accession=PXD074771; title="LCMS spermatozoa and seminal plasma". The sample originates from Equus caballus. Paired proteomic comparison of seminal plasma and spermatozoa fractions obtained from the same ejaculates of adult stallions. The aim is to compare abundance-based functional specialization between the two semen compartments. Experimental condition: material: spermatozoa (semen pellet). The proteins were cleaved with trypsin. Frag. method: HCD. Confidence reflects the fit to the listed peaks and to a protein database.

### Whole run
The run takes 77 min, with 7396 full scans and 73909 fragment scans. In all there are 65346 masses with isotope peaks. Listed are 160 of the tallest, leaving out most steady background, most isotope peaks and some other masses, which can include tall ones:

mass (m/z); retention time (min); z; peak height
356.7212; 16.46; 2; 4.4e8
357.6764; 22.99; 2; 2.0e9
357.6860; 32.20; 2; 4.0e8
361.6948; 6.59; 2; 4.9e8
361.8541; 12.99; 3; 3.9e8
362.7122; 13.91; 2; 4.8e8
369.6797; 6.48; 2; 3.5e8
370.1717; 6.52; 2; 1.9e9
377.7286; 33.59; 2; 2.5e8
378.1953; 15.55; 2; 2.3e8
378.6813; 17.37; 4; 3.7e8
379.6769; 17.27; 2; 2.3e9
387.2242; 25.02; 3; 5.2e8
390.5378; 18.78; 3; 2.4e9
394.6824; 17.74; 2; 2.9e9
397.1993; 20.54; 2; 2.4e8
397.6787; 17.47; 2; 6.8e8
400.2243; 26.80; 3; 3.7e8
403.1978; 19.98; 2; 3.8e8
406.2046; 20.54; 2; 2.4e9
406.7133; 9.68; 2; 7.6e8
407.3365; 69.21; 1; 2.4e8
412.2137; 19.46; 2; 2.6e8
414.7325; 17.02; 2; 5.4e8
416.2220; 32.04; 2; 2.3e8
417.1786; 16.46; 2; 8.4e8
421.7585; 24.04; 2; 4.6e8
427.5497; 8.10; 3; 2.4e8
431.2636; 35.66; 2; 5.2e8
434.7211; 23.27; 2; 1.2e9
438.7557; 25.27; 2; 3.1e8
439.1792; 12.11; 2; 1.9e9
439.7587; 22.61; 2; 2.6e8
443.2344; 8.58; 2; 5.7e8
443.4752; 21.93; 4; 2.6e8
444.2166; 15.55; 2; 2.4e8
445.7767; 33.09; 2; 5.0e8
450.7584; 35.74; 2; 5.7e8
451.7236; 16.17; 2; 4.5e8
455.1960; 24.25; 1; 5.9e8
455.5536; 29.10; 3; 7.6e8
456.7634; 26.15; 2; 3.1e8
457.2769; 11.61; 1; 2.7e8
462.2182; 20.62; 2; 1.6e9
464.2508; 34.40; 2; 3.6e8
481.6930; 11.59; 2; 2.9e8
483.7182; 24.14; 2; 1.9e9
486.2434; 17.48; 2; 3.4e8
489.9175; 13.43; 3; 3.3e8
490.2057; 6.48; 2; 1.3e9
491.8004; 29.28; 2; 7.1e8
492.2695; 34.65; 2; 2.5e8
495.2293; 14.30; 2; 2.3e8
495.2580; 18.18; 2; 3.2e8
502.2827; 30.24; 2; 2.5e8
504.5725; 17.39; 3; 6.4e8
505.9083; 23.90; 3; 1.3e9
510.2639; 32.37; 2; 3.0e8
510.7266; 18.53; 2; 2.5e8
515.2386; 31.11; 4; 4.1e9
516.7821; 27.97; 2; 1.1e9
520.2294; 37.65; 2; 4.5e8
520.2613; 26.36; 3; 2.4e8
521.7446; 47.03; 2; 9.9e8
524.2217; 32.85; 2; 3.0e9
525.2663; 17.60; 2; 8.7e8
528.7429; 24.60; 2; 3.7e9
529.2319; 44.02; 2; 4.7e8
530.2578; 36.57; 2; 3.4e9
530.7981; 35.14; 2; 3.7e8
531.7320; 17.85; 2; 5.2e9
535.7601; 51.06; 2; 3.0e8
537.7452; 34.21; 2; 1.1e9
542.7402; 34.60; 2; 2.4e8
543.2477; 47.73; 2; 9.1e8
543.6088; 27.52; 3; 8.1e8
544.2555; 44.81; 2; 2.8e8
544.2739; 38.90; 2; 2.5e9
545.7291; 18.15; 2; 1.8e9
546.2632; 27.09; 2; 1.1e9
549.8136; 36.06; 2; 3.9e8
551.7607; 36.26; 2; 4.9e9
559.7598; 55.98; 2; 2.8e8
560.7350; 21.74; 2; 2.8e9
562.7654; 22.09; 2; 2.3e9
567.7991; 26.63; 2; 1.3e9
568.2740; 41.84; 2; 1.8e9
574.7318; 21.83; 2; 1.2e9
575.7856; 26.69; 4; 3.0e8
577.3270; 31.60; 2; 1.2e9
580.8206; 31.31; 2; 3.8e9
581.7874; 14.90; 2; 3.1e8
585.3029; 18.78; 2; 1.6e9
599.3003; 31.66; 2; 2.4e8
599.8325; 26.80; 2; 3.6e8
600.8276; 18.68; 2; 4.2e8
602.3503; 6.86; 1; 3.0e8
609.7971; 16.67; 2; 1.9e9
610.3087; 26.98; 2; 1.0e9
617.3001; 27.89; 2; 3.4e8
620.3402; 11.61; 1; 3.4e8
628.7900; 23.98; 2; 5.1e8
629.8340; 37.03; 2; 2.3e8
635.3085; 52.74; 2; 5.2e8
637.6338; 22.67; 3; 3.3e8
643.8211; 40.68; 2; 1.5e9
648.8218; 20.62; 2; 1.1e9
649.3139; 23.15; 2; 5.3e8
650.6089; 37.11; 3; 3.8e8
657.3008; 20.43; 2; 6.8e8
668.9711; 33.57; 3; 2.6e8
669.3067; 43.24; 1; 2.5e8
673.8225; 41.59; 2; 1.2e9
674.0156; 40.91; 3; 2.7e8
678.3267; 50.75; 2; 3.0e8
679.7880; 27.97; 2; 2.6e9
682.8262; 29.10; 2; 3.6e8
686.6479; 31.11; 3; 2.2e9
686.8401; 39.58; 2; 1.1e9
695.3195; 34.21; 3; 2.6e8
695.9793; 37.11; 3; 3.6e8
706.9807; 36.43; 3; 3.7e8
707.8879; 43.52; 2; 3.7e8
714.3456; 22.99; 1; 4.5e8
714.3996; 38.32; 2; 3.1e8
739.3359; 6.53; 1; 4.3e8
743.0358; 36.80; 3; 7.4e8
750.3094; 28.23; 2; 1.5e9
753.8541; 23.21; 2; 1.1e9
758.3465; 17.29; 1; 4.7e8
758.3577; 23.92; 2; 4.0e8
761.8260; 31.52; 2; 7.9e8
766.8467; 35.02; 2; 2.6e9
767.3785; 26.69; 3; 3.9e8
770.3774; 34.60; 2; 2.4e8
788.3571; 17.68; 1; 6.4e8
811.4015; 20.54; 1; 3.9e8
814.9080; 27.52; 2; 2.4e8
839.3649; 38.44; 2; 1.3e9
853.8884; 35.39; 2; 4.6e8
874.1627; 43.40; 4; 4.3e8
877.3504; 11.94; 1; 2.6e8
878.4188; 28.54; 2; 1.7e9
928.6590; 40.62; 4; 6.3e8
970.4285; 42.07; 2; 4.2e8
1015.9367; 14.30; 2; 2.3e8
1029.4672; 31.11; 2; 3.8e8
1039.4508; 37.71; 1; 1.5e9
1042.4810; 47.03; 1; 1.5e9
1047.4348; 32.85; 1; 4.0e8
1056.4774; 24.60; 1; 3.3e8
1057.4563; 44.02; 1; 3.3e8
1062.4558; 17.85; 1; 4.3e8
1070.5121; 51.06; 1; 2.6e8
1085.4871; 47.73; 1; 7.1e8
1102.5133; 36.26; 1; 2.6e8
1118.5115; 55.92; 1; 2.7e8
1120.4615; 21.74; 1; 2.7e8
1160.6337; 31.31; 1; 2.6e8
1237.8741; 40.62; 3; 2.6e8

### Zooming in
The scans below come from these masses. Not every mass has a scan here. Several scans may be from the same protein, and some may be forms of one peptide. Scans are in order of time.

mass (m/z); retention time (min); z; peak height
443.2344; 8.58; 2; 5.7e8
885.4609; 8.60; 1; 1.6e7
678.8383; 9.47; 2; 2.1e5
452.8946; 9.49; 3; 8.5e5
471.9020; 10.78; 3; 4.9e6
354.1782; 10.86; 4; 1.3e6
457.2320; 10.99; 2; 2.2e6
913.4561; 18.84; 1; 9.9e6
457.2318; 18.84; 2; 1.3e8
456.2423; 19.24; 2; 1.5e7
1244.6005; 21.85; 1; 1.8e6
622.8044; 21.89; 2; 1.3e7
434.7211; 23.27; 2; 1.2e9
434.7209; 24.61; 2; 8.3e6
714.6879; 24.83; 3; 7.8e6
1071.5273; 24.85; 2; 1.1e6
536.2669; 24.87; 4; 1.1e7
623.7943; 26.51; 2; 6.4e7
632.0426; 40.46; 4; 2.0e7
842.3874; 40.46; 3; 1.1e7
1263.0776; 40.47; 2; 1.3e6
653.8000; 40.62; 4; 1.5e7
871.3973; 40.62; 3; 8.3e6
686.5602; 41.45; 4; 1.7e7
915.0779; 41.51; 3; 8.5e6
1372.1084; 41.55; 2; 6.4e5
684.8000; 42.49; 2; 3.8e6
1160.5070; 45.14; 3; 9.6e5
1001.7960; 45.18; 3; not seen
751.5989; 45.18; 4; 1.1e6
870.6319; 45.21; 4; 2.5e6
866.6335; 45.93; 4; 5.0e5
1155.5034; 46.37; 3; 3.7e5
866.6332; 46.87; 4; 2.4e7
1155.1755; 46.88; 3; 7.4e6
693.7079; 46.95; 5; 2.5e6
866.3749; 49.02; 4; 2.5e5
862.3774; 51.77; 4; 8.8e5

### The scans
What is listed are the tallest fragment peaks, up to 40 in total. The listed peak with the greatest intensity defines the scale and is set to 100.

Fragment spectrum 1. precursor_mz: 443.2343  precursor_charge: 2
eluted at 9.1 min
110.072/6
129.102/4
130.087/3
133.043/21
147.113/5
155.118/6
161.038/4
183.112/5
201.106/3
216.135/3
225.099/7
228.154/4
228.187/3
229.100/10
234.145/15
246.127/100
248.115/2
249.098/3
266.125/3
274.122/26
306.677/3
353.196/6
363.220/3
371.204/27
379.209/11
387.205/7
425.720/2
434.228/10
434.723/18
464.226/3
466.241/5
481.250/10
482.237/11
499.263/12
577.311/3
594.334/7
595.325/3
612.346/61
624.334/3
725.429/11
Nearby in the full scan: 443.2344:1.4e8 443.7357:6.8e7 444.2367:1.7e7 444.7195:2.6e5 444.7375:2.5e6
Best match: C[Carbamidomethyl]LLQHSK
Estimated probability: 99%
Alternatives: none close
Fragment matches: a2 (246.13), y5 (612.35), y3 (371.20), b2 (274.12), a1 (133.04), parent-NH3++ (434.72), y2 (234.15), y4 (499.26), y4-NH3 (482.24), int LQH (379.21), y6 (725.43), y4-H2O (481.25), parent-H2O++ (434.23), b3 (387.21), int HS (225.10), y5-H2O (594.33), y3-H2O (353.20), immonium H (110.07), y1 (147.11), int LQHS (466.24), y1-H2O (129.10), y5++ (306.68), y5-NH3 (595.33), int QH (266.13), y6++ (363.22), y2-H2O (216.14), y1-NH3 (130.09)

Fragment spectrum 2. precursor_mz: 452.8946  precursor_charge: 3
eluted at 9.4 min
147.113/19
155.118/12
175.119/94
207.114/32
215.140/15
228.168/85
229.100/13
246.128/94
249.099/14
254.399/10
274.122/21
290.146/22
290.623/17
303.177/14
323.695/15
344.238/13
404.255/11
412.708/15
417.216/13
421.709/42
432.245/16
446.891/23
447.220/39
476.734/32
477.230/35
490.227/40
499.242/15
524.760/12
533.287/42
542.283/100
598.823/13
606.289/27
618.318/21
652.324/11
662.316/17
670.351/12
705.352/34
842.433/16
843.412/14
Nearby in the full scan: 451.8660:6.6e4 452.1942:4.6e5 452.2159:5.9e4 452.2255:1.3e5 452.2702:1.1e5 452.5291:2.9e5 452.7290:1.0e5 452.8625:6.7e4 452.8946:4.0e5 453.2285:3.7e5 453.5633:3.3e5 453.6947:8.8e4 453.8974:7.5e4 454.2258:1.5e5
Against scan 1, this peptide measures about 471.21 Da heavier. The peaks in common include that scan's b2. Shifted by that mass, divided by the ion's charge: that scan's y1 to 618.32 (y5 here), y2 to 705.35 (y6 here), y5++ to 542.28 (y9++ here), y6++ to 598.82 (y10++ here).
Best match: C[Carbamidomethyl]LLQHSKAEDR
Estimated probability: 99%
Alternatives: none close
Fragment matches: y9++ (542.28), a2 (246.13), y1 (175.12), y7++ (421.71), y4 (490.23), parent-NH3+++ (447.22), y8-NH3++ (477.23), y6 (705.35), y8-H2O++ (476.73), parent-H2O+++ (446.89), y2 (290.15), b2 (274.12), y5 (618.32), y7-H2O++ (412.71), y10++ (598.82), b5 (652.32)

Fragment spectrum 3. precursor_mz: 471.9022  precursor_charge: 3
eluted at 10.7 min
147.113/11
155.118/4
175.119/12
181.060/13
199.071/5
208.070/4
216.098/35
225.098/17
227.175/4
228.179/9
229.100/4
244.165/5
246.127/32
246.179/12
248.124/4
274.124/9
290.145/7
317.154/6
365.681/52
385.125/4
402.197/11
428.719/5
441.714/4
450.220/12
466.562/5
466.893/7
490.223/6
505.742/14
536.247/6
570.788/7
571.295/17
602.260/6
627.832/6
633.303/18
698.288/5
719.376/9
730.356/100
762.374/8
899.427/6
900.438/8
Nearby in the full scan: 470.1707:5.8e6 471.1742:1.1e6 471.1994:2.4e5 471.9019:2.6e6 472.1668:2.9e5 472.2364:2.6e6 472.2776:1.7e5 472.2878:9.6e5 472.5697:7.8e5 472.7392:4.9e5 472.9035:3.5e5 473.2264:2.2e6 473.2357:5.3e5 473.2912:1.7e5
Against scan 2, this peptide measures about 57.02 Da heavier. Shared peaks include that scan's b2, y1, y2 and y4. Moved by the same mass, divided by the ion's charge: scan 2's y6 to 762.37, y7++ to 450.22, y9++ to 570.79.
Best match: C[Carbamidomethyl]LLQHSK[Carbamidomethyl]AEDR
Estimated probability: 65%
Alternatives: something unlisted (35%)
Fragment matches: a2 (246.13), y8-NH3++ (505.74), y1 (175.12), y7++ (450.22), b2 (274.12), y6 (762.37), y2 (290.15), y9++ (570.79), y4 (490.22), y7 (899.43), y7-NH3++ (441.71)

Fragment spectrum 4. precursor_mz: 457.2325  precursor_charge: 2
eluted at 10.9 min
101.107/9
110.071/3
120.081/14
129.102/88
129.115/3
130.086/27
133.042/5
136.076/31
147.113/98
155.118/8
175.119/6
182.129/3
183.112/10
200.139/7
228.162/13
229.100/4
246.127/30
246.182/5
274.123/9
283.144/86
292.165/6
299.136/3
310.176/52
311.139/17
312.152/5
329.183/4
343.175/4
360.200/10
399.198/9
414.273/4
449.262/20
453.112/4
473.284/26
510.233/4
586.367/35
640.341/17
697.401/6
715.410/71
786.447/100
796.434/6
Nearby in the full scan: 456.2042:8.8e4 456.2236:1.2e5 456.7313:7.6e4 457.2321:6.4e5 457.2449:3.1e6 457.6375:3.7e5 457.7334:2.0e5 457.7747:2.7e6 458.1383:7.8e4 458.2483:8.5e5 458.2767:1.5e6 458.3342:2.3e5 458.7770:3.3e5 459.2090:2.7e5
Against scan 1, the neutral mass is about 28.00 Da heavier. The peaks in common include that scan's b2 and y1. Shifted by that mass: that scan's y3 to 399.20, y5 to 640.34.
Best match: C[Carbamidomethyl]LLQHS[Formyl]K
Estimated probability: 90%
Alternatives: none close
Fragment matches: y1 (147.11), y1-H2O (129.10), a2 (246.13), y1-NH3 (130.09), y5 (640.34), y3 (399.20), b2 (274.12), immonium K (101.11), a1 (133.04), y4-NH3 (510.23), immonium H (110.07)

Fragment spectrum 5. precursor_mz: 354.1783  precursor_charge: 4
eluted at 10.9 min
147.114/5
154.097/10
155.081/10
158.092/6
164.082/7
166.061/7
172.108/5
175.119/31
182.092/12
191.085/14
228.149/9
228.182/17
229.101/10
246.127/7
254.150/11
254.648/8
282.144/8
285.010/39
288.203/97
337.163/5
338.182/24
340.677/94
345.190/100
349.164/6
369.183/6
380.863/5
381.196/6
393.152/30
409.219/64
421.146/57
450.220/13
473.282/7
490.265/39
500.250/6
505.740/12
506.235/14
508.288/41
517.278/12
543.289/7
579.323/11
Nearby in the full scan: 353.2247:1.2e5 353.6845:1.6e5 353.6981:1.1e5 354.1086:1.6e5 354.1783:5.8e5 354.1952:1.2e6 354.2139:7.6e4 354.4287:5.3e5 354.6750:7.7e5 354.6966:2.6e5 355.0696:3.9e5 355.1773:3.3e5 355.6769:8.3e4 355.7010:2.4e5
Best match: C[Carbamidomethyl]LLQHSK[Carbamidomethyl]AEDR
Estimated probability: 25%
Alternatives: C[Carbamidomethyl]LLQH[Carbamidomethyl]SKAEDR (5%); something unlisted (70%)
Localization is not certain.
Fragment matches for the leading candidate: y1 (175.12), y7++ (450.22), y8-NH3++ (505.74), a2 (246.13), y1-NH3 (158.09), y9+++ M+1 (381.20), y9+++ (380.86)

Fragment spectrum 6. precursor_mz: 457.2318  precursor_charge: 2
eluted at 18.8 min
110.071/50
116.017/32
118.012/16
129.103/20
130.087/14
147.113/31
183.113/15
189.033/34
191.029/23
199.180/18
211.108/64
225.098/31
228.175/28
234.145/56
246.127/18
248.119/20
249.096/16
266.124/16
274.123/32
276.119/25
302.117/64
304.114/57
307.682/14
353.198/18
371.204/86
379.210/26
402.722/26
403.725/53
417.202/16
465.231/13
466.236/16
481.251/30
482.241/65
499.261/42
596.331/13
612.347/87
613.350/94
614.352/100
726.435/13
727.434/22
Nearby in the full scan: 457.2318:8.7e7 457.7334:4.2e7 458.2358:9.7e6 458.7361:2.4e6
Against scan 1, this peptide measures about 28.00 Da heavier. The peaks in common include that scan's y1, y2, y3, y4 and y5. Moved by the same mass: scan 1's b2 to 302.12.
Best match: [Formyl]-C[Carbamidomethyl]LLQHSK
Estimated probability: 90%
Alternatives: none close
Fragment matches: y5 (612.35), y3 (371.20), b2 (302.12), y2 (234.15), immonium H (110.07), y4 (499.26), b1 (189.03), a2 (274.12), y1 (147.11), int HS (225.10), y4-H2O (481.25), int LQH (379.21), y1-H2O (129.10), int QH (266.12), y1-NH3 (130.09)

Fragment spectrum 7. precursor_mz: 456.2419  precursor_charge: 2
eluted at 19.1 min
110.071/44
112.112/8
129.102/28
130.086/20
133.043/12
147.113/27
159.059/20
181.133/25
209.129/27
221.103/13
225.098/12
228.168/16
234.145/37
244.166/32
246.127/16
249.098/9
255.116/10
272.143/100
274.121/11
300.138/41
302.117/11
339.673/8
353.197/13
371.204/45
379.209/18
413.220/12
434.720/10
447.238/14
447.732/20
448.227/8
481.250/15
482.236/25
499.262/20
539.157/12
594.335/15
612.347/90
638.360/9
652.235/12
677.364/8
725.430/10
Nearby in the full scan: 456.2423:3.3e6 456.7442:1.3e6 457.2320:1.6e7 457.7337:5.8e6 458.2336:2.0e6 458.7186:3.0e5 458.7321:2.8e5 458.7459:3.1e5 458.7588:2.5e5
Relative to scan 1, this peptide measures about 26.02 Da heavier. The peaks in common include that scan's y1, y2, y3, y4, y5 and y6. Shifted by that mass: scan 1's b2 to 300.14, b3 to 413.22.
Best match: [Delta:H(2)C(2)]-C[Carbamidomethyl]LLQHSK
Estimated probability: 90%
Alternatives: none close
Fragment matches: a2 (272.14), y5 (612.35), y3 (371.20), immonium H (110.07), b2 (300.14), y2 (234.15), y1-H2O (129.10), y1 (147.11), y4-NH3 (482.24), y4 (499.26), a1 (159.06), y1-NH3 (130.09), parent-NH3++ (447.73), int LQH (379.21), y5-H2O (594.34), y4-H2O (481.25), parent-H2O++ (447.24), int HS (225.10), b3 (413.22), immonium C(cam) (133.04), y6 (725.43), b5++ (339.67)

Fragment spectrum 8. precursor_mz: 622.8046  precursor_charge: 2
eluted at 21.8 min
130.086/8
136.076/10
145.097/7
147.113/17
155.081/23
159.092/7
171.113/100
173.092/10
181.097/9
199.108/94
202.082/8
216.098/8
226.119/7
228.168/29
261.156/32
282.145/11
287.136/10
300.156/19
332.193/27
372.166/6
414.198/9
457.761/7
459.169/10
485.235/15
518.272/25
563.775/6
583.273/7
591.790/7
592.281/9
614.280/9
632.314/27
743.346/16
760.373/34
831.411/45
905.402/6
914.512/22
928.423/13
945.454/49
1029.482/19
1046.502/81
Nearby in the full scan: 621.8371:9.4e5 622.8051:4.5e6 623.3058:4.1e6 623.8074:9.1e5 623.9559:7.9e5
Best match: [Delta:H(2)C(2)]-TATNAQNWANK
Estimated probability: 85%
Alternatives: something unlisted (15%)
Fragment matches: a2 (171.11), b2 (199.11), y9 (1046.50), y8 (945.45), y7 (831.41), y6 (760.37), y2 (261.16), y5 (632.31), y3 (332.19), y4 (518.27), int AT-H2O (155.08), y9-NH3 (1029.48), b3 (300.16), y1 (147.11), y6-NH3 (743.35), b5 (485.24), y8-NH3 (928.42), b3-H2O (282.15), int AT (173.09), int ATN (287.14), b2-H2O (181.10), b4 (414.20), int TN (216.10), y1-NH3 (130.09), immonium W (159.09), int AT-CO (145.10), int NWA (372.17)

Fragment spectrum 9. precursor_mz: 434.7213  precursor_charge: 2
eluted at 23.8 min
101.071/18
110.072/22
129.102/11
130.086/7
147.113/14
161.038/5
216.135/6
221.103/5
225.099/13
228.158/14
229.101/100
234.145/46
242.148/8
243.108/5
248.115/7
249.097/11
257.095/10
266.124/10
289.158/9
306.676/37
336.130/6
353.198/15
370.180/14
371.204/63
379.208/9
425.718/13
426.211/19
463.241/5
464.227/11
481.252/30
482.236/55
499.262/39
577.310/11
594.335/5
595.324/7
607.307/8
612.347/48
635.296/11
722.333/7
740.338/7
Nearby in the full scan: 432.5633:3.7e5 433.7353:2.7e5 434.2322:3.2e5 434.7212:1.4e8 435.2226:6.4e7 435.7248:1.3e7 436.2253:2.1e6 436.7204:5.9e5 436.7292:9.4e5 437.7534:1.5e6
Against scan 1, this peptide measures about 17.03 Da lighter. Recurring here: that scan's y1, y2, y3, y4, y5 and y5++. Shifted by that mass: that scan's b2 to 257.10, b3 to 370.18.
Best match: C[Pyro-carbamidomethyl]LLQHSK
Estimated probability: 75%
Alternatives: something unlisted (25%)
Fragment matches: a2 (229.10), y3 (371.20), y4-NH3 (482.24), y5 (612.35), y2 (234.15), y4 (499.26), y5++ (306.68), y4-H2O (481.25), immonium H (110.07), parent-NH3++ (426.21), immonium Q (101.07), b3 (370.18), y1 (147.11), int HS (225.10), parent-H2O++ (425.72), y1-H2O (129.10), b5 (635.30), int QH (266.12), b2 (257.10), int LQH (379.21), int LQ (242.15), a5 (607.31), y1-NH3 (130.09), b6 (722.33), y5-NH3 (595.32), y2-H2O (216.14), y5-H2O (594.34)

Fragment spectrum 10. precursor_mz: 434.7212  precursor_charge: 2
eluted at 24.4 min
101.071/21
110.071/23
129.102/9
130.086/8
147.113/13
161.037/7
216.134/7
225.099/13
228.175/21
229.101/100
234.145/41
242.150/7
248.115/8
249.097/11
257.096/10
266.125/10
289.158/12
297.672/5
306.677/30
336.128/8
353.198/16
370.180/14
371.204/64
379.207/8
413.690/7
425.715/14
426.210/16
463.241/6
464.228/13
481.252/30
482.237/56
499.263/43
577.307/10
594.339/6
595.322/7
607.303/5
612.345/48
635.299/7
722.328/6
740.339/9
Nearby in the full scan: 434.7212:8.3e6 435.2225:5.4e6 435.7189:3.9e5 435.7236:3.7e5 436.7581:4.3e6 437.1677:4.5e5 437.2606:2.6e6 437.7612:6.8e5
Compared with scan 1, this peptide measures about 17.03 Da lighter. The peaks in common include scan 1's y1, y2, y3, y4, y5 and y5++. Moved by the same mass: scan 1's b2 to 257.10, b3 to 370.18.
Best match: C[Pyro-carbamidomethyl]LLQHSK
Estimated probability: 75%
Alternatives: something unlisted (25%)
Fragment matches: a2 (229.10), y3 (371.20), y4-NH3 (482.24), y5 (612.35), y4 (499.26), y2 (234.15), y5++ (306.68), y4-H2O (481.25), immonium H (110.07), immonium Q (101.07), parent-NH3++ (426.21), b3 (370.18), parent-H2O++ (425.72), y1 (147.11), int HS (225.10), b2 (257.10), int QH (266.13), y1-H2O (129.10), int LQH (379.21), y1-NH3 (130.09), b5 (635.30), y5-NH3 (595.32), y2-H2O (216.13), int LQ (242.15), b6 (722.33), y5-H2O (594.34), a5 (607.30), y5-H2O++ (297.67)

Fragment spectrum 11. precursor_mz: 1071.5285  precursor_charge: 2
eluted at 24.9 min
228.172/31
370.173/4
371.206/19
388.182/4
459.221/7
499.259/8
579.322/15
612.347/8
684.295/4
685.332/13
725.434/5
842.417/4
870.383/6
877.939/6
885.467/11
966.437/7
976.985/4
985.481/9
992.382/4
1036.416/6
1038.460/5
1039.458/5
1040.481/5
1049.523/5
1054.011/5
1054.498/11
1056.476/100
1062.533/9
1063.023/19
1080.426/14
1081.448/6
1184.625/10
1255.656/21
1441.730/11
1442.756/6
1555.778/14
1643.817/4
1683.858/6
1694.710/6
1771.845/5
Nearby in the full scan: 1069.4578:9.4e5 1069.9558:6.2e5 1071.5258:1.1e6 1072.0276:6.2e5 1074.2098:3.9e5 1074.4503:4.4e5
Against scan 1, the neutral mass is about 1256.59 Da heavier. Shared peaks include scan 1's y3, y4, y5 and y6. Shifted by that mass: scan 1's b3 to 1643.82 (b14 here).
Best match: TATNAQNWANK[Carbamidomethyl]C[Carbamidomethyl]LLQHSK
Estimated probability: 75%
Alternatives: something unlisted (25%)
Fragment matches: y10 (1255.66), parent-NH3++ (1063.02), y3 (371.21), y12 (1555.78), y11 (1441.73), y7 (885.47), y9 (1184.63), y16++ (985.48), parent-H2O++ (1062.53), y5 (612.35), y4 (499.26), b5 (459.22), b8-NH3 (870.38), y14++ (877.94), y13 (1683.86), y6 (725.43), b15 (1771.85), b4 (388.18), b14 (1643.82), b7-NH3 (684.30), y13++ (842.42), y16-NH3++ (976.99), b4-H2O (370.17)

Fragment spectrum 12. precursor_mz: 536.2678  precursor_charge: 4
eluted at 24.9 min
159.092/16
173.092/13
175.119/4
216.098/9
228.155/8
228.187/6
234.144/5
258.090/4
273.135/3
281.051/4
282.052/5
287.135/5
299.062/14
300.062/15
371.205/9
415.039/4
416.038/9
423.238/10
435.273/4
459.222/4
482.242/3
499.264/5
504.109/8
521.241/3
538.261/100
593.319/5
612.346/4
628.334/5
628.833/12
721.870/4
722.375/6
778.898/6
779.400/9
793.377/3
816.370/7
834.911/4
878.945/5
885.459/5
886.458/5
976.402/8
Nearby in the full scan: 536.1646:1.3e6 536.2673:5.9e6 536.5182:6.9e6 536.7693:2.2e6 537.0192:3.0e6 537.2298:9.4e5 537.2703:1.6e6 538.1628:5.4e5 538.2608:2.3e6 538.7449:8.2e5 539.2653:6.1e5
Best match: TATNAQNWANK[Carbamidomethyl]C[Carbamidomethyl]LLQHSK
Estimated probability: 40%
Alternatives: something unlisted (60%)
Fragment matches: immonium W (159.09), b2 (173.09), y3 (371.21), y2 (234.14), y10++ (628.33), y7 M+1 (886.46), y7 (885.46), y4 (499.26), b5 (459.22), y5 (612.35), y4-NH3 (482.24)

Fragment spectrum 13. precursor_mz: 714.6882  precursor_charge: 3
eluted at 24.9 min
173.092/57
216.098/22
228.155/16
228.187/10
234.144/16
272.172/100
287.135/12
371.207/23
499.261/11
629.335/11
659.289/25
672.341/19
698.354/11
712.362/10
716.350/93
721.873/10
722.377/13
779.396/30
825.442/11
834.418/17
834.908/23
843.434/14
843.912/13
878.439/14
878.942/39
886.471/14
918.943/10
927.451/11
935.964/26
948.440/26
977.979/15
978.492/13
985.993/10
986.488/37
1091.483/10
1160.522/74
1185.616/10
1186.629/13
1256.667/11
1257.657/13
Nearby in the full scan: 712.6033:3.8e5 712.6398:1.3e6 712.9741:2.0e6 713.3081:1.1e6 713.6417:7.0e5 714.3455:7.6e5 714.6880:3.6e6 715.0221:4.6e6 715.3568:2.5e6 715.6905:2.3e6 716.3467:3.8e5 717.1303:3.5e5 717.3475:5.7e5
Best match: TATNAQNWANK[Carbamidomethyl]C[Carbamidomethyl]LLQHSK
Estimated probability: 35%
Alternatives: something unlisted (65%)
Fragment matches: b2 (173.09), y3 (371.21), y2 (234.14), y4 (499.26), y11-H2O++ (712.36)

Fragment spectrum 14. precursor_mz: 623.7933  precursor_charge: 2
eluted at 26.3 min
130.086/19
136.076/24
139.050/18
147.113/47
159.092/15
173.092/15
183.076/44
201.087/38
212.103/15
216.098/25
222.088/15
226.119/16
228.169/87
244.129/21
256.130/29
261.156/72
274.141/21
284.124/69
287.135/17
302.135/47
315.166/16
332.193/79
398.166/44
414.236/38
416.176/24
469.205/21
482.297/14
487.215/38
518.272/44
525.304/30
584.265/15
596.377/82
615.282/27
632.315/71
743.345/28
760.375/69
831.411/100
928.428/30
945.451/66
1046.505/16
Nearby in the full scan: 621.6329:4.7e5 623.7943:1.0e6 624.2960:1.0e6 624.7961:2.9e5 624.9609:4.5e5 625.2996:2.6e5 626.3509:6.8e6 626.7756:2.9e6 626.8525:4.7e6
Relative to scan 8, this peptide measures about 1.98 Da heavier. The peaks in common include scan 8's y2, y3, y4, y5, y6, y7, y8 and y9. Moved by the same mass: that scan's b2 to 201.09, b3 to 302.14, b4 to 416.18, b5 to 487.22.
Best match: [Formyl]-TATNAQNWANK
Estimated probability: 90%
Alternatives: none close
Fragment matches: y7 (831.41), y3 (332.19), y2 (261.16), y5 (632.32), y6 (760.38), b3-H2O (284.12), y8 (945.45), y1 (147.11), b3 (302.14), y4 (518.27), b4-H2O (398.17), b2-H2O (183.08), b5 (487.22), b2 (201.09), y8-NH3 (928.43), y6-NH3 (743.35), int TN (216.10), b4 (416.18), y2-NH3 (244.13), a3 (274.14), b5-H2O (469.21), y1-NH3 (130.09), int ATN (287.14), y3-NH3 (315.17), y9 (1046.51), a2 (173.09), immonium W (159.09)

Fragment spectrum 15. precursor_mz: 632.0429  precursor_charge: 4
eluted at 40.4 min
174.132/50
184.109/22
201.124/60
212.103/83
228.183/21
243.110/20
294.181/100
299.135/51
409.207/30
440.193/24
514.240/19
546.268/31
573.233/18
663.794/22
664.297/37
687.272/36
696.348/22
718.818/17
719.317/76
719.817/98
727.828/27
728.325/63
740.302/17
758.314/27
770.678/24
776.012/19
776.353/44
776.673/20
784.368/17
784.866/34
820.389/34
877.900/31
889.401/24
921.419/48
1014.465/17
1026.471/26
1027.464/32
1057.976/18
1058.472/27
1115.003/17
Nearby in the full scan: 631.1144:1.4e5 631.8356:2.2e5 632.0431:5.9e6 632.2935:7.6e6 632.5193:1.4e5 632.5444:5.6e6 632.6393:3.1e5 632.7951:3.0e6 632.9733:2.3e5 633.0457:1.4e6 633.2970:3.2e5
Best match: SIPNSWSDAIQNWHDEVHDFK
Estimated probability: 90%
Alternatives: none close
Fragment matches: y2 (294.18), y11-NH3++ M+1 (719.82), y11-NH3++ (719.32), b2 (201.12), int PNS (299.14), int PNSWSD (687.27), y4 (546.27), y3 (409.21), y11++ (727.83), y8 (1026.47), y7 (889.40), y10++ (663.79), y11-H2O++ (718.82), y12++ (784.37)

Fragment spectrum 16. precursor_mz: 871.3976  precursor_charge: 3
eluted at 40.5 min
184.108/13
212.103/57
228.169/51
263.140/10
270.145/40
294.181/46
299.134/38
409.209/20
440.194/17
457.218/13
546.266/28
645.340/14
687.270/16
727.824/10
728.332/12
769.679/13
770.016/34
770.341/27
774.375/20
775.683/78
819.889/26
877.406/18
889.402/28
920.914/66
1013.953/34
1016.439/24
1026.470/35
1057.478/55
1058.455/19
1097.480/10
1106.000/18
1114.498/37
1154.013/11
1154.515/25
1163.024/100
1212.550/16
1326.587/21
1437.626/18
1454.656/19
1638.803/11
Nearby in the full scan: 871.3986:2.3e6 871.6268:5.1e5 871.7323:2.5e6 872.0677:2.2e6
Relative to scan 15, the neutral mass is about 87.03 Da heavier. Recurring here: that scan's y2, y3, y4, y7, y8 and y11++.
Best match: SSIPNSWSDAIQNWHDEVHDFK
Estimated probability: 99%
Alternatives: none close
Fragment matches: y19++ (1163.02), y19+++ (775.68), y15++ (920.91), int PN (212.10), y17++ (1057.48), y2 (294.18), b3-H2O (270.15), int PNS (299.13), y18++ (1114.50), y8 (1026.47), y16++ (1013.95), y4 (546.27), y7 (889.40), y13++ (819.89), y19-NH3++ (1154.52), y10 (1326.59), y3 (409.21), y6 (774.38), y11 (1454.66), y11-NH3 (1437.63), y14++ (877.41), y18-NH3++ (1106.00), y9 (1212.55), y5 (645.34), int PN-CO (184.11), y11++ M+1 (728.33), y19-H2O++ (1154.01), y11++ (727.82)

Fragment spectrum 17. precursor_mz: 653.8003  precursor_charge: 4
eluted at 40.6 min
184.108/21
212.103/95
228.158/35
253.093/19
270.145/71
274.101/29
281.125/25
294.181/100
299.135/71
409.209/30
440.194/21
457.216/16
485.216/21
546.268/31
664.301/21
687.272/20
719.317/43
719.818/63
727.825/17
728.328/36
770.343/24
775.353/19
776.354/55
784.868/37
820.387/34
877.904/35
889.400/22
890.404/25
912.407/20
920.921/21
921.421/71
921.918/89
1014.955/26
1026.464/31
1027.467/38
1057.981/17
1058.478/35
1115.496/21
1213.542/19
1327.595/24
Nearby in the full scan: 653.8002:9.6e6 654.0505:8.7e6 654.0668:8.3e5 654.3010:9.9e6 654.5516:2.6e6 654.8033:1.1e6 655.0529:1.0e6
The same neutral mass as scan 16, in a different charge state and at about the same time. The peaks in common include scan 16's y2, y3, y4, y7, y8, y11++ and y15++.
Best match: SSIPNSWSDAIQNWHDEVHDFK
Estimated probability: 90%
Alternatives: none close
Fragment matches: y2 (294.18), b3-H2O (270.15), int PNS (299.14), y11-NH3++ M+1 (719.82), y11-NH3++ (719.32), y8 M+1 (1027.47), y4 (546.27), y8 (1026.46), y3 (409.21), int SDA (274.10), int PNS-H2O (281.13), y7 M+1 (890.40), y7 (889.40), y15++ (920.92), int PNSW (485.22), y15-NH3++ (912.41), int PNSWSD (687.27), y12-H2O++ (775.35), y11++ (727.83)

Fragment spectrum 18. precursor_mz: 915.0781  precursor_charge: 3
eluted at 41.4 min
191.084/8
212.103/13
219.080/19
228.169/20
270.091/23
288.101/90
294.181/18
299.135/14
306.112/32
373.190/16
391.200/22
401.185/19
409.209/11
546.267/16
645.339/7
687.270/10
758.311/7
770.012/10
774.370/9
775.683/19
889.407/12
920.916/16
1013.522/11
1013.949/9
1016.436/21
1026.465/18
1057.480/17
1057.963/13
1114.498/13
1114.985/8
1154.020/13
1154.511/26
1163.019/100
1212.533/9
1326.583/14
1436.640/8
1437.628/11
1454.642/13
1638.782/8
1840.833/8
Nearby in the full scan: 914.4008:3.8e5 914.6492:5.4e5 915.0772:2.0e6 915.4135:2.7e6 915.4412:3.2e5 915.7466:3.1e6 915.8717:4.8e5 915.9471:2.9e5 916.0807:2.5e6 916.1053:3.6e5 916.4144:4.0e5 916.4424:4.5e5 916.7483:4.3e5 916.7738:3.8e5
Relative to scan 17, this peptide measures about 131.04 Da heavier. Recurring here: scan 17's y2, y3, y4, y7, y8 and y15++.
Best match: MSSIPNSWSDAIQNWHDEVHDFK
Estimated probability: 99%
Alternatives: none close
Fragment matches: y19++ (1163.02), b3-H2O (288.10), b3 (306.11), y19-NH3++ (1154.51), y3-H2O (391.20), b4-H2O (401.19), b2 (219.08), y2 (294.18), y8 (1026.47), y17++ (1057.48), y4 (546.27), y15++ (920.92), y10 (1326.58), int PNS (299.14), int PN (212.10), y11 (1454.64), y18++ (1114.50), y19-H2O++ (1154.02), y7 (889.41), y3 (409.21), y11-NH3 (1437.63), int PNSWSD (687.27), y9 (1212.53), y16++ (1013.95), y6 (774.37), y11-H2O (1436.64), a2 (191.08), y15 (1840.83), y13 (1638.78), y5 (645.34)

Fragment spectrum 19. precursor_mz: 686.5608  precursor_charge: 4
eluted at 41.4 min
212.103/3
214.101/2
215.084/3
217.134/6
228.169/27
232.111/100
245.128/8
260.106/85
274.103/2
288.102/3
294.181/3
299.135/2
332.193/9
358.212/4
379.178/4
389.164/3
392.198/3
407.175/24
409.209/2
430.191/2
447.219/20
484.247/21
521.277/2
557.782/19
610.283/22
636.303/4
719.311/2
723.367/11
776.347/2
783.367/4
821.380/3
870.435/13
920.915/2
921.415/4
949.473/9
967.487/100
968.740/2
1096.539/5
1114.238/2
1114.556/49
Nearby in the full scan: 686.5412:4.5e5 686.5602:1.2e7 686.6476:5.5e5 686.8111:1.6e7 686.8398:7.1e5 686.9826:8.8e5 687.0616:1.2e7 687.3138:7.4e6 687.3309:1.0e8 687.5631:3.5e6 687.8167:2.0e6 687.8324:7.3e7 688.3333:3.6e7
The same neutral mass as scan 18, in a different charge state and at about the same time. Shared peaks include that scan's y2, y3 and y15++.
Best match: MSSIPNSWSDAIQNWHDEVHDFK
Estimated probability: 60%
Alternatives: something unlisted (40%)
Fragment matches: y20++++ (610.28), y6-NH3++ (379.18), y15++ M+1 (921.42), y2 (294.18), b3-H2O (288.10), y15++ (920.92), y11-NH3++ (719.31), y3 (409.21)

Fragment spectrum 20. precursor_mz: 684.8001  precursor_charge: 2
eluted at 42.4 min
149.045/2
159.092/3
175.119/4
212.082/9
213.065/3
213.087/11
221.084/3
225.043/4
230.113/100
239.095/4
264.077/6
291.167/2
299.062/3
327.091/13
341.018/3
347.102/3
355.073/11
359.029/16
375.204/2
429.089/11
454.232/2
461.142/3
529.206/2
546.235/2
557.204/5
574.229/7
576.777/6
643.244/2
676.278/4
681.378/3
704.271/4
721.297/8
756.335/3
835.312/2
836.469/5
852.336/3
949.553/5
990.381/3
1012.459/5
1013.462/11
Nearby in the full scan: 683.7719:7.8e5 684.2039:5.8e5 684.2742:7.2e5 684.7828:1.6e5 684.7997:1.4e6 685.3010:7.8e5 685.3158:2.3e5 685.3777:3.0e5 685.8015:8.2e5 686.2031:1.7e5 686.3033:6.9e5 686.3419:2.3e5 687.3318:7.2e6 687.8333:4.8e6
Best match: C[Carbamidomethyl]GENLFMSSIPN
Estimated probability: 99%
Alternatives: none close
Fragment matches: y2 (230.11), y2-NH3 (213.09), b6 (721.30), b5 (574.23), b5-NH3 (557.20), b6-NH3 (704.27), b4 (461.14), b7 (852.34), b3 (347.10), b7-NH3 (835.31), a5 (546.24), int NLF (375.20)

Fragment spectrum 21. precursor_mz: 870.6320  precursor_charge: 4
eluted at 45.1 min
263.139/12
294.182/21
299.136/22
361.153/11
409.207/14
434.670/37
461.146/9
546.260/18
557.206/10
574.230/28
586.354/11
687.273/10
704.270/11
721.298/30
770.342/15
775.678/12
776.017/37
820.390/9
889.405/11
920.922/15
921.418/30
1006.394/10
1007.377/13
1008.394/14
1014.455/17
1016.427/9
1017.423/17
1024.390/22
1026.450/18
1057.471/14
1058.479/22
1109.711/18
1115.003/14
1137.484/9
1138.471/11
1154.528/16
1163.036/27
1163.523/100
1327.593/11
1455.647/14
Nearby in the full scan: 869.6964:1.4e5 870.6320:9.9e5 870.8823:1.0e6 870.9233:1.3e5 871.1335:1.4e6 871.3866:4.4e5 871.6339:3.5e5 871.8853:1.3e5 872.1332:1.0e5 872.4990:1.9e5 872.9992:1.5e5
Compared with scan 18, this peptide measures about 736.29 Da heavier. Shared peaks include scan 18's y2, y3, y4, y7, y8, y15++, y17++ and y19++.
Best match: C[Carbamidomethyl]GENLFM[Oxidation]SSIPNSWSDAIQNWHDEVHDFK
Estimated probability: 90%
Alternatives: none close
Fragment matches: y15++ M+1 (921.42), b6 (721.30), b5 (574.23), y19++ (1163.04), int PNS (299.14), b9-H2O (1024.39), y2 (294.18), y8 (1026.45), y4 (546.26), y15++ (920.92), y17++ (1057.47), y3 (409.21), y19+++ (775.68), int SWS (361.15), b6-NH3 (704.27), b10-NH3 (1138.47), y7 (889.41), b5-NH3 (557.21), int PNSWSD (687.27), b4 (461.15), b10-H2O (1137.48)

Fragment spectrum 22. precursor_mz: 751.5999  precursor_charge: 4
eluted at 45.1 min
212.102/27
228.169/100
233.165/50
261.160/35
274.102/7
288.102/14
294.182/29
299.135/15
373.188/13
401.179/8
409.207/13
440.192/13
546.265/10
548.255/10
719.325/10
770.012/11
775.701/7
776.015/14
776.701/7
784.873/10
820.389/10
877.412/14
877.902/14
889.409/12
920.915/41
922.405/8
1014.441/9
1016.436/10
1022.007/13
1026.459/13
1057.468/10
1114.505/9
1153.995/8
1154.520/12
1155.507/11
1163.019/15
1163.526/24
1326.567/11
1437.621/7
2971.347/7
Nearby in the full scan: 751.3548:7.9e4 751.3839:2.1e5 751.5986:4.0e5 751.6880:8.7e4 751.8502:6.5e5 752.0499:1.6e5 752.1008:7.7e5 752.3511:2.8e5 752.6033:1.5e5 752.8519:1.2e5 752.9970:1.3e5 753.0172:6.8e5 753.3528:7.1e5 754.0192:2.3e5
Relative to scan 18, the neutral mass is about 260.16 Da heavier. Shared peaks include that scan's y4, y7, y8, y10, y15++, y17++, y18++ and y19++.
Best match: LFMSSIPNSWSDAIQNWHDEVHDFK
Estimated probability: 99%
Alternatives: none close
Fragment matches: a2 (233.17), y15++ (920.92), b2 (261.16), y2 (294.18), int PN (212.10), y19++ M+1 (1163.53), int PNS (299.14), y19++ (1163.02), y14++ (877.41), y8 (1026.46), y3 (409.21), y19-NH3++ (1154.52), y7 (889.41), y10 (1326.57), y11-NH3++ (719.33), b5-H2O (548.26), y4 (546.27), y17++ (1057.47), y18++ (1114.51), y19-H2O++ (1154.00), int SDA (274.10), y11-NH3 (1437.62)

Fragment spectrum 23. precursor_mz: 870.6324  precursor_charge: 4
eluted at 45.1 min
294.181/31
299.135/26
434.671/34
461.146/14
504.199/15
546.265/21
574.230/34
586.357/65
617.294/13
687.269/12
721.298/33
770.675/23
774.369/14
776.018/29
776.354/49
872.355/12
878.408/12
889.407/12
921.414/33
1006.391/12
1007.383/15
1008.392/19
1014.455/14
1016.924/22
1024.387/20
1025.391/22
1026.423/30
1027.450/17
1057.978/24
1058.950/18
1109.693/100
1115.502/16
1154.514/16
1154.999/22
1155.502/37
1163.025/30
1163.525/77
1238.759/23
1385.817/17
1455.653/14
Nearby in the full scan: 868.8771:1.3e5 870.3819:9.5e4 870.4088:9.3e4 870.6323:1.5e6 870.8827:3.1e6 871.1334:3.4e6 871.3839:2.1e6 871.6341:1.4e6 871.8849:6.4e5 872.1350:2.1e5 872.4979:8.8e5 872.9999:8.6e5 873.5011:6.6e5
Same precursor as scan 21 and at about the same time. Shared peaks include scan 21's b4, b5, b6, y2, y4, y7 and y19++.
Best match: C[Carbamidomethyl]GENLFM[Oxidation]SSIPNSWSDAIQNWHDEVHDFK
Estimated probability: 90%
Alternatives: none close
Fragment matches: y19++ M+1 (1163.53), b5 (574.23), b6 (721.30), y2 (294.18), y19++ (1163.03), int PNS (299.14), b9-H2O M+1 (1025.39), y4 (546.27), b9-H2O (1024.39), y19-NH3++ (1154.51), b4 (461.15), y6 (774.37), y7 (889.41)

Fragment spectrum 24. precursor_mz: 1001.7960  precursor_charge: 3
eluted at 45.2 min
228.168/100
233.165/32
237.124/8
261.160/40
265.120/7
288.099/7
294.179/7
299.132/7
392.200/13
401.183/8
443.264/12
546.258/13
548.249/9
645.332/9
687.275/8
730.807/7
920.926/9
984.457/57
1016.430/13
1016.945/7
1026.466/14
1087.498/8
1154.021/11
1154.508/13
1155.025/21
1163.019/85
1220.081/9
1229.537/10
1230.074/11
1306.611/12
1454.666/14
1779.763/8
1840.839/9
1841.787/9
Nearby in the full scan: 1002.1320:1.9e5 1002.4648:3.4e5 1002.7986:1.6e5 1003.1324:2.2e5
Same neutral mass as scan 22, in a different charge state and at about the same time. Shared peaks include that scan's b2, y2, y4, y8, y15++ and y19++.
Best match: LFMSSIPNSWSDAIQNWHDEVHDFK
Estimated probability: 90%
Alternatives: none close
Fragment matches: y19++ (1163.02), b2 (261.16), a2 (233.17), y11 (1454.67), y8 (1026.47), y4 (546.26), b3 (392.20), y19-NH3++ (1154.51), y22++ (1306.61), y19-H2O++ (1154.02), b21++ (1229.54), y15++ (920.93), y5 (645.33), b5-H2O (548.25), y15 (1840.84), int PNSWSD (687.28), y4-NH3++ (265.12), int PNS (299.13), y2 (294.18)

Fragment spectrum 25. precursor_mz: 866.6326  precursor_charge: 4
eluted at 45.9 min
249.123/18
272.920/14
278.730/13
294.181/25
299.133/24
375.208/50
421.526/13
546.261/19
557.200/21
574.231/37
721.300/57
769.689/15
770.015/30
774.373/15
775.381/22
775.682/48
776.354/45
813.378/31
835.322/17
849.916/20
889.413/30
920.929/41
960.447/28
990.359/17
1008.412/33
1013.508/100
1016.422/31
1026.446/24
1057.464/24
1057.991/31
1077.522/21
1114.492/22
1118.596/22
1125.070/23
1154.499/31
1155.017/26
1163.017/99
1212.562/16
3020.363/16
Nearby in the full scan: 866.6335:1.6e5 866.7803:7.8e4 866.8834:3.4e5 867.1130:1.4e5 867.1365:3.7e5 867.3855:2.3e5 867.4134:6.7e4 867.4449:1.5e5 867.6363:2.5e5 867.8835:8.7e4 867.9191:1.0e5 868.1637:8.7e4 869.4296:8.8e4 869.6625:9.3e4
Relative to scan 21, this peptide measures about 16.00 Da lighter. Shared peaks include that scan's y2, y4, y7, y8, y15++, y17++, y19++ and y19+++.
Best match: C[Carbamidomethyl]GENLFMSSIPNSWSDAIQNWHDEVHDFK
Estimated probability: 90%
Alternatives: none close
Fragment matches: y19++ (1163.02), b6 (721.30), y19+++ (775.68), y15++ (920.93), b5 (574.23), y19-NH3++ (1154.50), y20+++ (813.38), y7 (889.41), y2 (294.18), y17++ (1057.46), int PNS (299.13), y8 (1026.45), y18++ (1114.49), b5-NH3 (557.20), y4 (546.26), b7-NH3 (835.32), y9 (1212.56), y6 (774.37)

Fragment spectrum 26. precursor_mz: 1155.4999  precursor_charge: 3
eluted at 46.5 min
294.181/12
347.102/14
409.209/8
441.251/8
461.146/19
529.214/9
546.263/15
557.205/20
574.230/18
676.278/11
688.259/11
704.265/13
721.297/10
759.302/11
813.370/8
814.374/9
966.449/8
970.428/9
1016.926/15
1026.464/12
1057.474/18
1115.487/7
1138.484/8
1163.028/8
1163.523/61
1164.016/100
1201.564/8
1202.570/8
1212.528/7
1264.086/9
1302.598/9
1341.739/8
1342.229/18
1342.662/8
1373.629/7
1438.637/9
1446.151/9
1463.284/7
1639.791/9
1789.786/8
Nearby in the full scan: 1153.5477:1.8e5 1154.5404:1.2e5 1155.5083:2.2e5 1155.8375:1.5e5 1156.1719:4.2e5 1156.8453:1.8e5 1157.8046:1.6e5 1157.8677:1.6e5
Compared with scan 25, this peptide measures about 0.98 Da heavier. Recurring here: that scan's b5, b6, y2, y4, y8 and y17++. Shifted by that mass, divided by the ion's charge: that scan's y19++ to 1163.52.
Best match: C[Carbamidomethyl]GENLFMSSIPN[Deamidated]SWSDAIQNWHDEVHDFK
Estimated probability: 80%
Alternatives: C[Carbamidomethyl]GENLFMSSIPNSWSDAIQN[Deamidated]WHDEVHDFK (5%); something unlisted (15%)
Localization is not certain.
Fragment matches for the leading candidate: y19++ M+1 (1164.02), y19++ (1163.52), b5-NH3 (557.21), b4 (461.15), b5 (574.23), y17++ (1057.47), y4 (546.26), b3 (347.10), b6-NH3 (704.27), y8 (1026.46), y2 (294.18), int PN[Deamidated]SWSD (688.26), b6 (721.30), y24++ (1446.15), y3 (409.21)

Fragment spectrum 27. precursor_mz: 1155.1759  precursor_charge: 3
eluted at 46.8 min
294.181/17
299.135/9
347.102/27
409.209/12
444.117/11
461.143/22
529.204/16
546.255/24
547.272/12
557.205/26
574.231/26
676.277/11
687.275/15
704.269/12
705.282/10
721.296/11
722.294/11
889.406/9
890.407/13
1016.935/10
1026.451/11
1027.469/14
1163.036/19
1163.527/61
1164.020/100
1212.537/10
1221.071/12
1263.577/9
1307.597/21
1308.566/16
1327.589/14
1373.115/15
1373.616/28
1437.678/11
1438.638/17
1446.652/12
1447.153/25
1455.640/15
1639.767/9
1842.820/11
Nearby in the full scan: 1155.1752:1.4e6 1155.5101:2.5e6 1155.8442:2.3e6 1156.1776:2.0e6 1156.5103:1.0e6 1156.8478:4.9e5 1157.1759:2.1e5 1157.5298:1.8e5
Same neutral mass as scan 25, in a different charge state. The peaks in common include scan 25's b5, b6, y2, y7, y8, y9 and y19++.
Best match: C[Carbamidomethyl]GENLFMSSIPNSWSDAIQNWHDEVHDFK
Estimated probability: 90%
Alternatives: none close
Fragment matches: b3 (347.10), b5-NH3 (557.21), b5 (574.23), b4 (461.14), y19++ (1163.04), y2 (294.18), y10-H2O (1308.57), int PNSWSD (687.28), y3 (409.21), b6-NH3 (704.27), y8 (1026.45), b6 (721.30), b4-NH3 (444.12), y9 (1212.54), int PNS (299.14), y7 (889.41)

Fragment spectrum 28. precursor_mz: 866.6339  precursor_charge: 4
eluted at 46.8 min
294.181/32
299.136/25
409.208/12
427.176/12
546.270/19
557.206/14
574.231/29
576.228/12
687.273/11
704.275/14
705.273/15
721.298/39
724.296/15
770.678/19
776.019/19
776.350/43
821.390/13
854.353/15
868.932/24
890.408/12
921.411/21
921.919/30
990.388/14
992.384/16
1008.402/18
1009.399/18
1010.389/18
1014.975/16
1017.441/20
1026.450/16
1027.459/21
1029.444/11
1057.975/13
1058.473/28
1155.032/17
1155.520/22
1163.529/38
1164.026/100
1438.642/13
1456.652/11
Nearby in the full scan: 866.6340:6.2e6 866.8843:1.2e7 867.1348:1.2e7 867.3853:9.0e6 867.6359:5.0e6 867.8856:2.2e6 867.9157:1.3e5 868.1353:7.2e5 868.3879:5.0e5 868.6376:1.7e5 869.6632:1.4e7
The same neutral mass as scan 27, in a different charge state and at about the same time. Recurring here: scan 27's b5, b6, y2 and y3.
Best match: C[Carbamidomethyl]GENLFMSSIPNSWSDAIQNWHDEVHDFK
Estimated probability: 60%
Alternatives: something unlisted (40%)
Fragment matches: b6 (721.30), y2 (294.18), b5 (574.23), int PNS (299.14), y4 (546.27), b9-H2O M+1 (1009.40), b9-H2O (1008.40), b6-NH3 (704.28), b5-NH3 (557.21), y3 (409.21), int PNSWSD (687.27)

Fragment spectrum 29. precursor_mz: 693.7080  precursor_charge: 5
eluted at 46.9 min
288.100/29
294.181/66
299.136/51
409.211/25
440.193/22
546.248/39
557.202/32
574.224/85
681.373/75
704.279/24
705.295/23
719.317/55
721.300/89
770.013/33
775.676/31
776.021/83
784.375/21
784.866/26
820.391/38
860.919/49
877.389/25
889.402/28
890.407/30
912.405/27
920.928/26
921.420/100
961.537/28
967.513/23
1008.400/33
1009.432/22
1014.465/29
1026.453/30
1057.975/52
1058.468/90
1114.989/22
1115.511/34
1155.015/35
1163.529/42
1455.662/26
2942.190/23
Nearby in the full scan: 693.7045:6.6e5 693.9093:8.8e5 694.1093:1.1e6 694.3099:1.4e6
Relative to scan 27, the neutral mass is about 1.00 Da heavier. Shared peaks include that scan's b5, b6, y2, y3, y7 and y8. Moved by the same mass, divided by the ion's charge: that scan's y19++ to 1163.53.
Best match: C[Carbamidomethyl]GENLFMSSIPNSWSDAIQN[Deamidated]WHDEVHDFK
Estimated probability: 60%
Alternatives: C[Carbamidomethyl]GENLFMSSIPNSWSDAIQ[Deamidated]NWHDEVHDFK (25%); something unlisted (15%)
Localization is not certain.
Fragment matches for the leading candidate: y15++ (921.42), y17++ M+1 (1058.47), b6 (721.30), b5 (574.22), y19+++ (776.02), y2 (294.18), y11-H2O++ (719.32), y17++ (1057.98), int PNS (299.14), y19++ (1163.53), y13++ (820.39), y19-NH3++ (1155.02), b9-H2O (1008.40), b5-NH3 (557.20), y8 (1026.45), y7 M+1 (890.41), y16++ (1014.47), y7 (889.40), y15-H2O++ (912.41), y12++ (784.87), y11 (1455.66), y3 (409.21), b6-NH3 (704.28), y18++ (1114.99), y8-NH3 (1009.43)

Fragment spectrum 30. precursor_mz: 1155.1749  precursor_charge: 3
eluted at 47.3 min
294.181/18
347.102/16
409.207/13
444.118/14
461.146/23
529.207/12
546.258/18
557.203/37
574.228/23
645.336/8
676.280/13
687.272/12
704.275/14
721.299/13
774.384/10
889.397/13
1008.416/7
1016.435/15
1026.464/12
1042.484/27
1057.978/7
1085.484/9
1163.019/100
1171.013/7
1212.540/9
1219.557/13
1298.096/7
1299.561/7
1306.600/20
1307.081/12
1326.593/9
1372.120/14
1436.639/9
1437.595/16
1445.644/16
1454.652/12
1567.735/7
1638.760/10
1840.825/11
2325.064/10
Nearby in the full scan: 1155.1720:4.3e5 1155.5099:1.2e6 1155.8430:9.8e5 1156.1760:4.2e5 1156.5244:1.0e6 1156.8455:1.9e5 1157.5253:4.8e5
Same neutral mass as scan 25, at another charge. Shared peaks include that scan's b6, y2, y4, y6, y7, y8, y9 and y19++.
Best match: C[Carbamidomethyl]GENLFMSSIPNSWSDAIQNWHDEVHDFK
Estimated probability: 99%
Alternatives: none close
Fragment matches: y19++ (1163.02), b5-NH3 (557.20), b5 (574.23), b4 (461.15), y22++ (1306.60), y4 (546.26), y2 (294.18), y24++ (1445.64), b13 (1437.60), b3 (347.10), b6-NH3 (704.28), y23++ (1372.12), b4-NH3 (444.12), y7 (889.40), y20++ (1219.56), y3 (409.21), b6 (721.30), y8 (1026.46), int PNSWSD (687.27), y11 (1454.65), y15 (1840.83), y6 (774.38), y13 (1638.76), y19 (2325.06), y11-H2O (1436.64), y9 (1212.54), y10 (1326.59), y5 (645.34), y22-NH3++ (1298.10), y12 (1567.74)

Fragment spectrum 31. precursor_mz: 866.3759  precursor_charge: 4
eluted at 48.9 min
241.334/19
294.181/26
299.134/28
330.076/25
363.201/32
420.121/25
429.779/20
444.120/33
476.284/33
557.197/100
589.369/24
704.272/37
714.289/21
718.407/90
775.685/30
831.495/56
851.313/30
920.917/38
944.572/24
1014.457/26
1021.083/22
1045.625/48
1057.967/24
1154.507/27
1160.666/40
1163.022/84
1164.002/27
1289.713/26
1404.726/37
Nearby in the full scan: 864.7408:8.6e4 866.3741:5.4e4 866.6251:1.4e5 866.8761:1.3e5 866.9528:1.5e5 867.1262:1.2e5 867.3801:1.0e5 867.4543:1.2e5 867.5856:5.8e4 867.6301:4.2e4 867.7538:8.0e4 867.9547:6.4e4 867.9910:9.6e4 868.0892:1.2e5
Best match: C[Pyro-carbamidomethyl]GENLFM[Oxidation]SSIPNSWSDAIQNWHDEVHDFK
Estimated probability: 35%
Alternatives: something unlisted (65%)
Fragment matches: b5 (557.20), y19++ (1163.02), y15++ (920.92), b6 (704.27), b4 (444.12), y19+++ (775.69), b7 (851.31), int PNS (299.13), y19-NH3++ (1154.51), y2 (294.18), b3 (330.08)

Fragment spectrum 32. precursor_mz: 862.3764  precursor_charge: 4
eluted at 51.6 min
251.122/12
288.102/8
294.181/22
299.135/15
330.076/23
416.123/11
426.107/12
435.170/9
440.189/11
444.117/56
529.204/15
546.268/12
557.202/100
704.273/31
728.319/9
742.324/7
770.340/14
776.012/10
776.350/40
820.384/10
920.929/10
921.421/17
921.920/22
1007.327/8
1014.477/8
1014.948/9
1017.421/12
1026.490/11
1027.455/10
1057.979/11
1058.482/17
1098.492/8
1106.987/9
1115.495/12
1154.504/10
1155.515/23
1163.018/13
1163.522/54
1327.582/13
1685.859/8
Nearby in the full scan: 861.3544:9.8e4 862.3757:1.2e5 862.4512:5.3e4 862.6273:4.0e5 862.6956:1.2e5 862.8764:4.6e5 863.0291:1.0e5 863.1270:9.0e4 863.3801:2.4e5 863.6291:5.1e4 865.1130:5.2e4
Best match: C[Pyro-carbamidomethyl]GENLFMSSIPNSWSDAIQNWHDEVHDFK
Estimated probability: 40%
Alternatives: something unlisted (60%)
Fragment matches: b5 (557.20), b4 (444.12), b6 (704.27), b3 (330.08), y2 (294.18), int PNS (299.14), a5 (529.20), y19++ (1163.02), b4-H2O (426.11), y4 (546.27), a4 (416.12), y19-NH3++ (1154.50)

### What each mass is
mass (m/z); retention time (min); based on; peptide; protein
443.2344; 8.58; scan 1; C[Carbamidomethyl]LLQHSK; CRISP3
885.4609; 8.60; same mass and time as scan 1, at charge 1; C[Carbamidomethyl]LLQHSK; CRISP3
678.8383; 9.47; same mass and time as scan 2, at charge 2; C[Carbamidomethyl]LLQHSKAEDR; CRISP3
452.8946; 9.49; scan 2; C[Carbamidomethyl]LLQHSKAEDR; CRISP3
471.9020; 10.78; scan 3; C[Carbamidomethyl]LLQHSK[Carbamidomethyl]AEDR (uncertain); CRISP3, if the peptide is right
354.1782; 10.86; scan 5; C[Carbamidomethyl]LLQHSK[Carbamidomethyl]AEDR (only a guess); CRISP3, if the peptide is right
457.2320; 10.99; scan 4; C[Carbamidomethyl]LLQHS[Formyl]K; CRISP3
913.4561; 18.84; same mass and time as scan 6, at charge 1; [Formyl]-C[Carbamidomethyl]LLQHSK; CRISP3
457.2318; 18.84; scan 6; [Formyl]-C[Carbamidomethyl]LLQHSK; CRISP3
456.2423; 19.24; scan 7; [Delta:H(2)C(2)]-C[Carbamidomethyl]LLQHSK; CRISP3
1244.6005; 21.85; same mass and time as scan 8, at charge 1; [Delta:H(2)C(2)]-TATNAQNWANK; CRISP3
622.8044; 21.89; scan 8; [Delta:H(2)C(2)]-TATNAQNWANK; CRISP3
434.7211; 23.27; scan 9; C[Pyro-carbamidomethyl]LLQHSK (uncertain); CRISP3, if the peptide is right
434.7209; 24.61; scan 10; C[Pyro-carbamidomethyl]LLQHSK (uncertain); CRISP3, if the peptide is right
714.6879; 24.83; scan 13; TATNAQNWANK[Carbamidomethyl]C[Carbamidomethyl]LLQHSK (only a guess); CRISP3, if the peptide is right
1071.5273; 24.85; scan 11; TATNAQNWANK[Carbamidomethyl]C[Carbamidomethyl]LLQHSK (uncertain); CRISP3, if the peptide is right
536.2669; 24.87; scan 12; TATNAQNWANK[Carbamidomethyl]C[Carbamidomethyl]LLQHSK (only a guess); CRISP3, if the peptide is right
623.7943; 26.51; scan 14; [Formyl]-TATNAQNWANK; CRISP3
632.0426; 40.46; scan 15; SIPNSWSDAIQNWHDEVHDFK; CRISP3
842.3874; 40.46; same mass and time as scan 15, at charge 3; SIPNSWSDAIQNWHDEVHDFK; CRISP3
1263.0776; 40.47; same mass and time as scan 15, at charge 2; SIPNSWSDAIQNWHDEVHDFK; CRISP3
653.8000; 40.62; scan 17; SSIPNSWSDAIQNWHDEVHDFK; CRISP3
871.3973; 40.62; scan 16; SSIPNSWSDAIQNWHDEVHDFK; CRISP3
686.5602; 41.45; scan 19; MSSIPNSWSDAIQNWHDEVHDFK (uncertain); CRISP3, if the peptide is right
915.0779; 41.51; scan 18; MSSIPNSWSDAIQNWHDEVHDFK; CRISP3
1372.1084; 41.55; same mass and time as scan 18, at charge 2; MSSIPNSWSDAIQNWHDEVHDFK; CRISP3
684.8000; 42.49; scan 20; C[Carbamidomethyl]GENLFMSSIPN; CRISP3
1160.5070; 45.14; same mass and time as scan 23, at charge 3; C[Carbamidomethyl]GENLFM[Oxidation]SSIPNSWSDAIQNWHDEVHDFK; CRISP3
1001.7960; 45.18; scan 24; LFMSSIPNSWSDAIQNWHDEVHDFK; CRISP3
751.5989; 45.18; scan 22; LFMSSIPNSWSDAIQNWHDEVHDFK; CRISP3
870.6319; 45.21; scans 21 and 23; C[Carbamidomethyl]GENLFM[Oxidation]SSIPNSWSDAIQNWHDEVHDFK; CRISP3
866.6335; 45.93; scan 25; C[Carbamidomethyl]GENLFMSSIPNSWSDAIQNWHDEVHDFK; CRISP3
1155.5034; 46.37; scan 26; C[Carbamidomethyl]GENLFMSSIPN[Deamidated]SWSDAIQNWHDEVHDFK (site uncertain); CRISP3
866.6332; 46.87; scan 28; C[Carbamidomethyl]GENLFMSSIPNSWSDAIQNWHDEVHDFK (uncertain); CRISP3, if the peptide is right
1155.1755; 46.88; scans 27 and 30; C[Carbamidomethyl]GENLFMSSIPNSWSDAIQNWHDEVHDFK; CRISP3
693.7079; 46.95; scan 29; C[Carbamidomethyl]GENLFMSSIPNSWSDAIQN[Deamidated]WHDEVHDFK (site uncertain); CRISP3
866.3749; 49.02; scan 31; C[Pyro-carbamidomethyl]GENLFM[Oxidation]SSIPNSWSDAIQNWHDEVHDFK (only a guess); CRISP3, if the peptide is right
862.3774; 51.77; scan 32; C[Pyro-carbamidomethyl]GENLFMSSIPNSWSDAIQNWHDEVHDFK (only a guess); CRISP3, if the peptide is right

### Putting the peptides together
- Scans 1, 2, 4, 6, 7, 8, 14, 15, 16, 17, 18, 20, 21, 22, 23, 24, 25, 26, 27, 29 and 30: 9 peptides of Cysteine-rich secretory protein 3 (CRISP3, O19010). These scans cover residues 68-89 and 96-124 of its 245 residues. Scans 3, 5, 9, 10, 11, 12, 13, 19, 28, 31 and 32 may belong here too.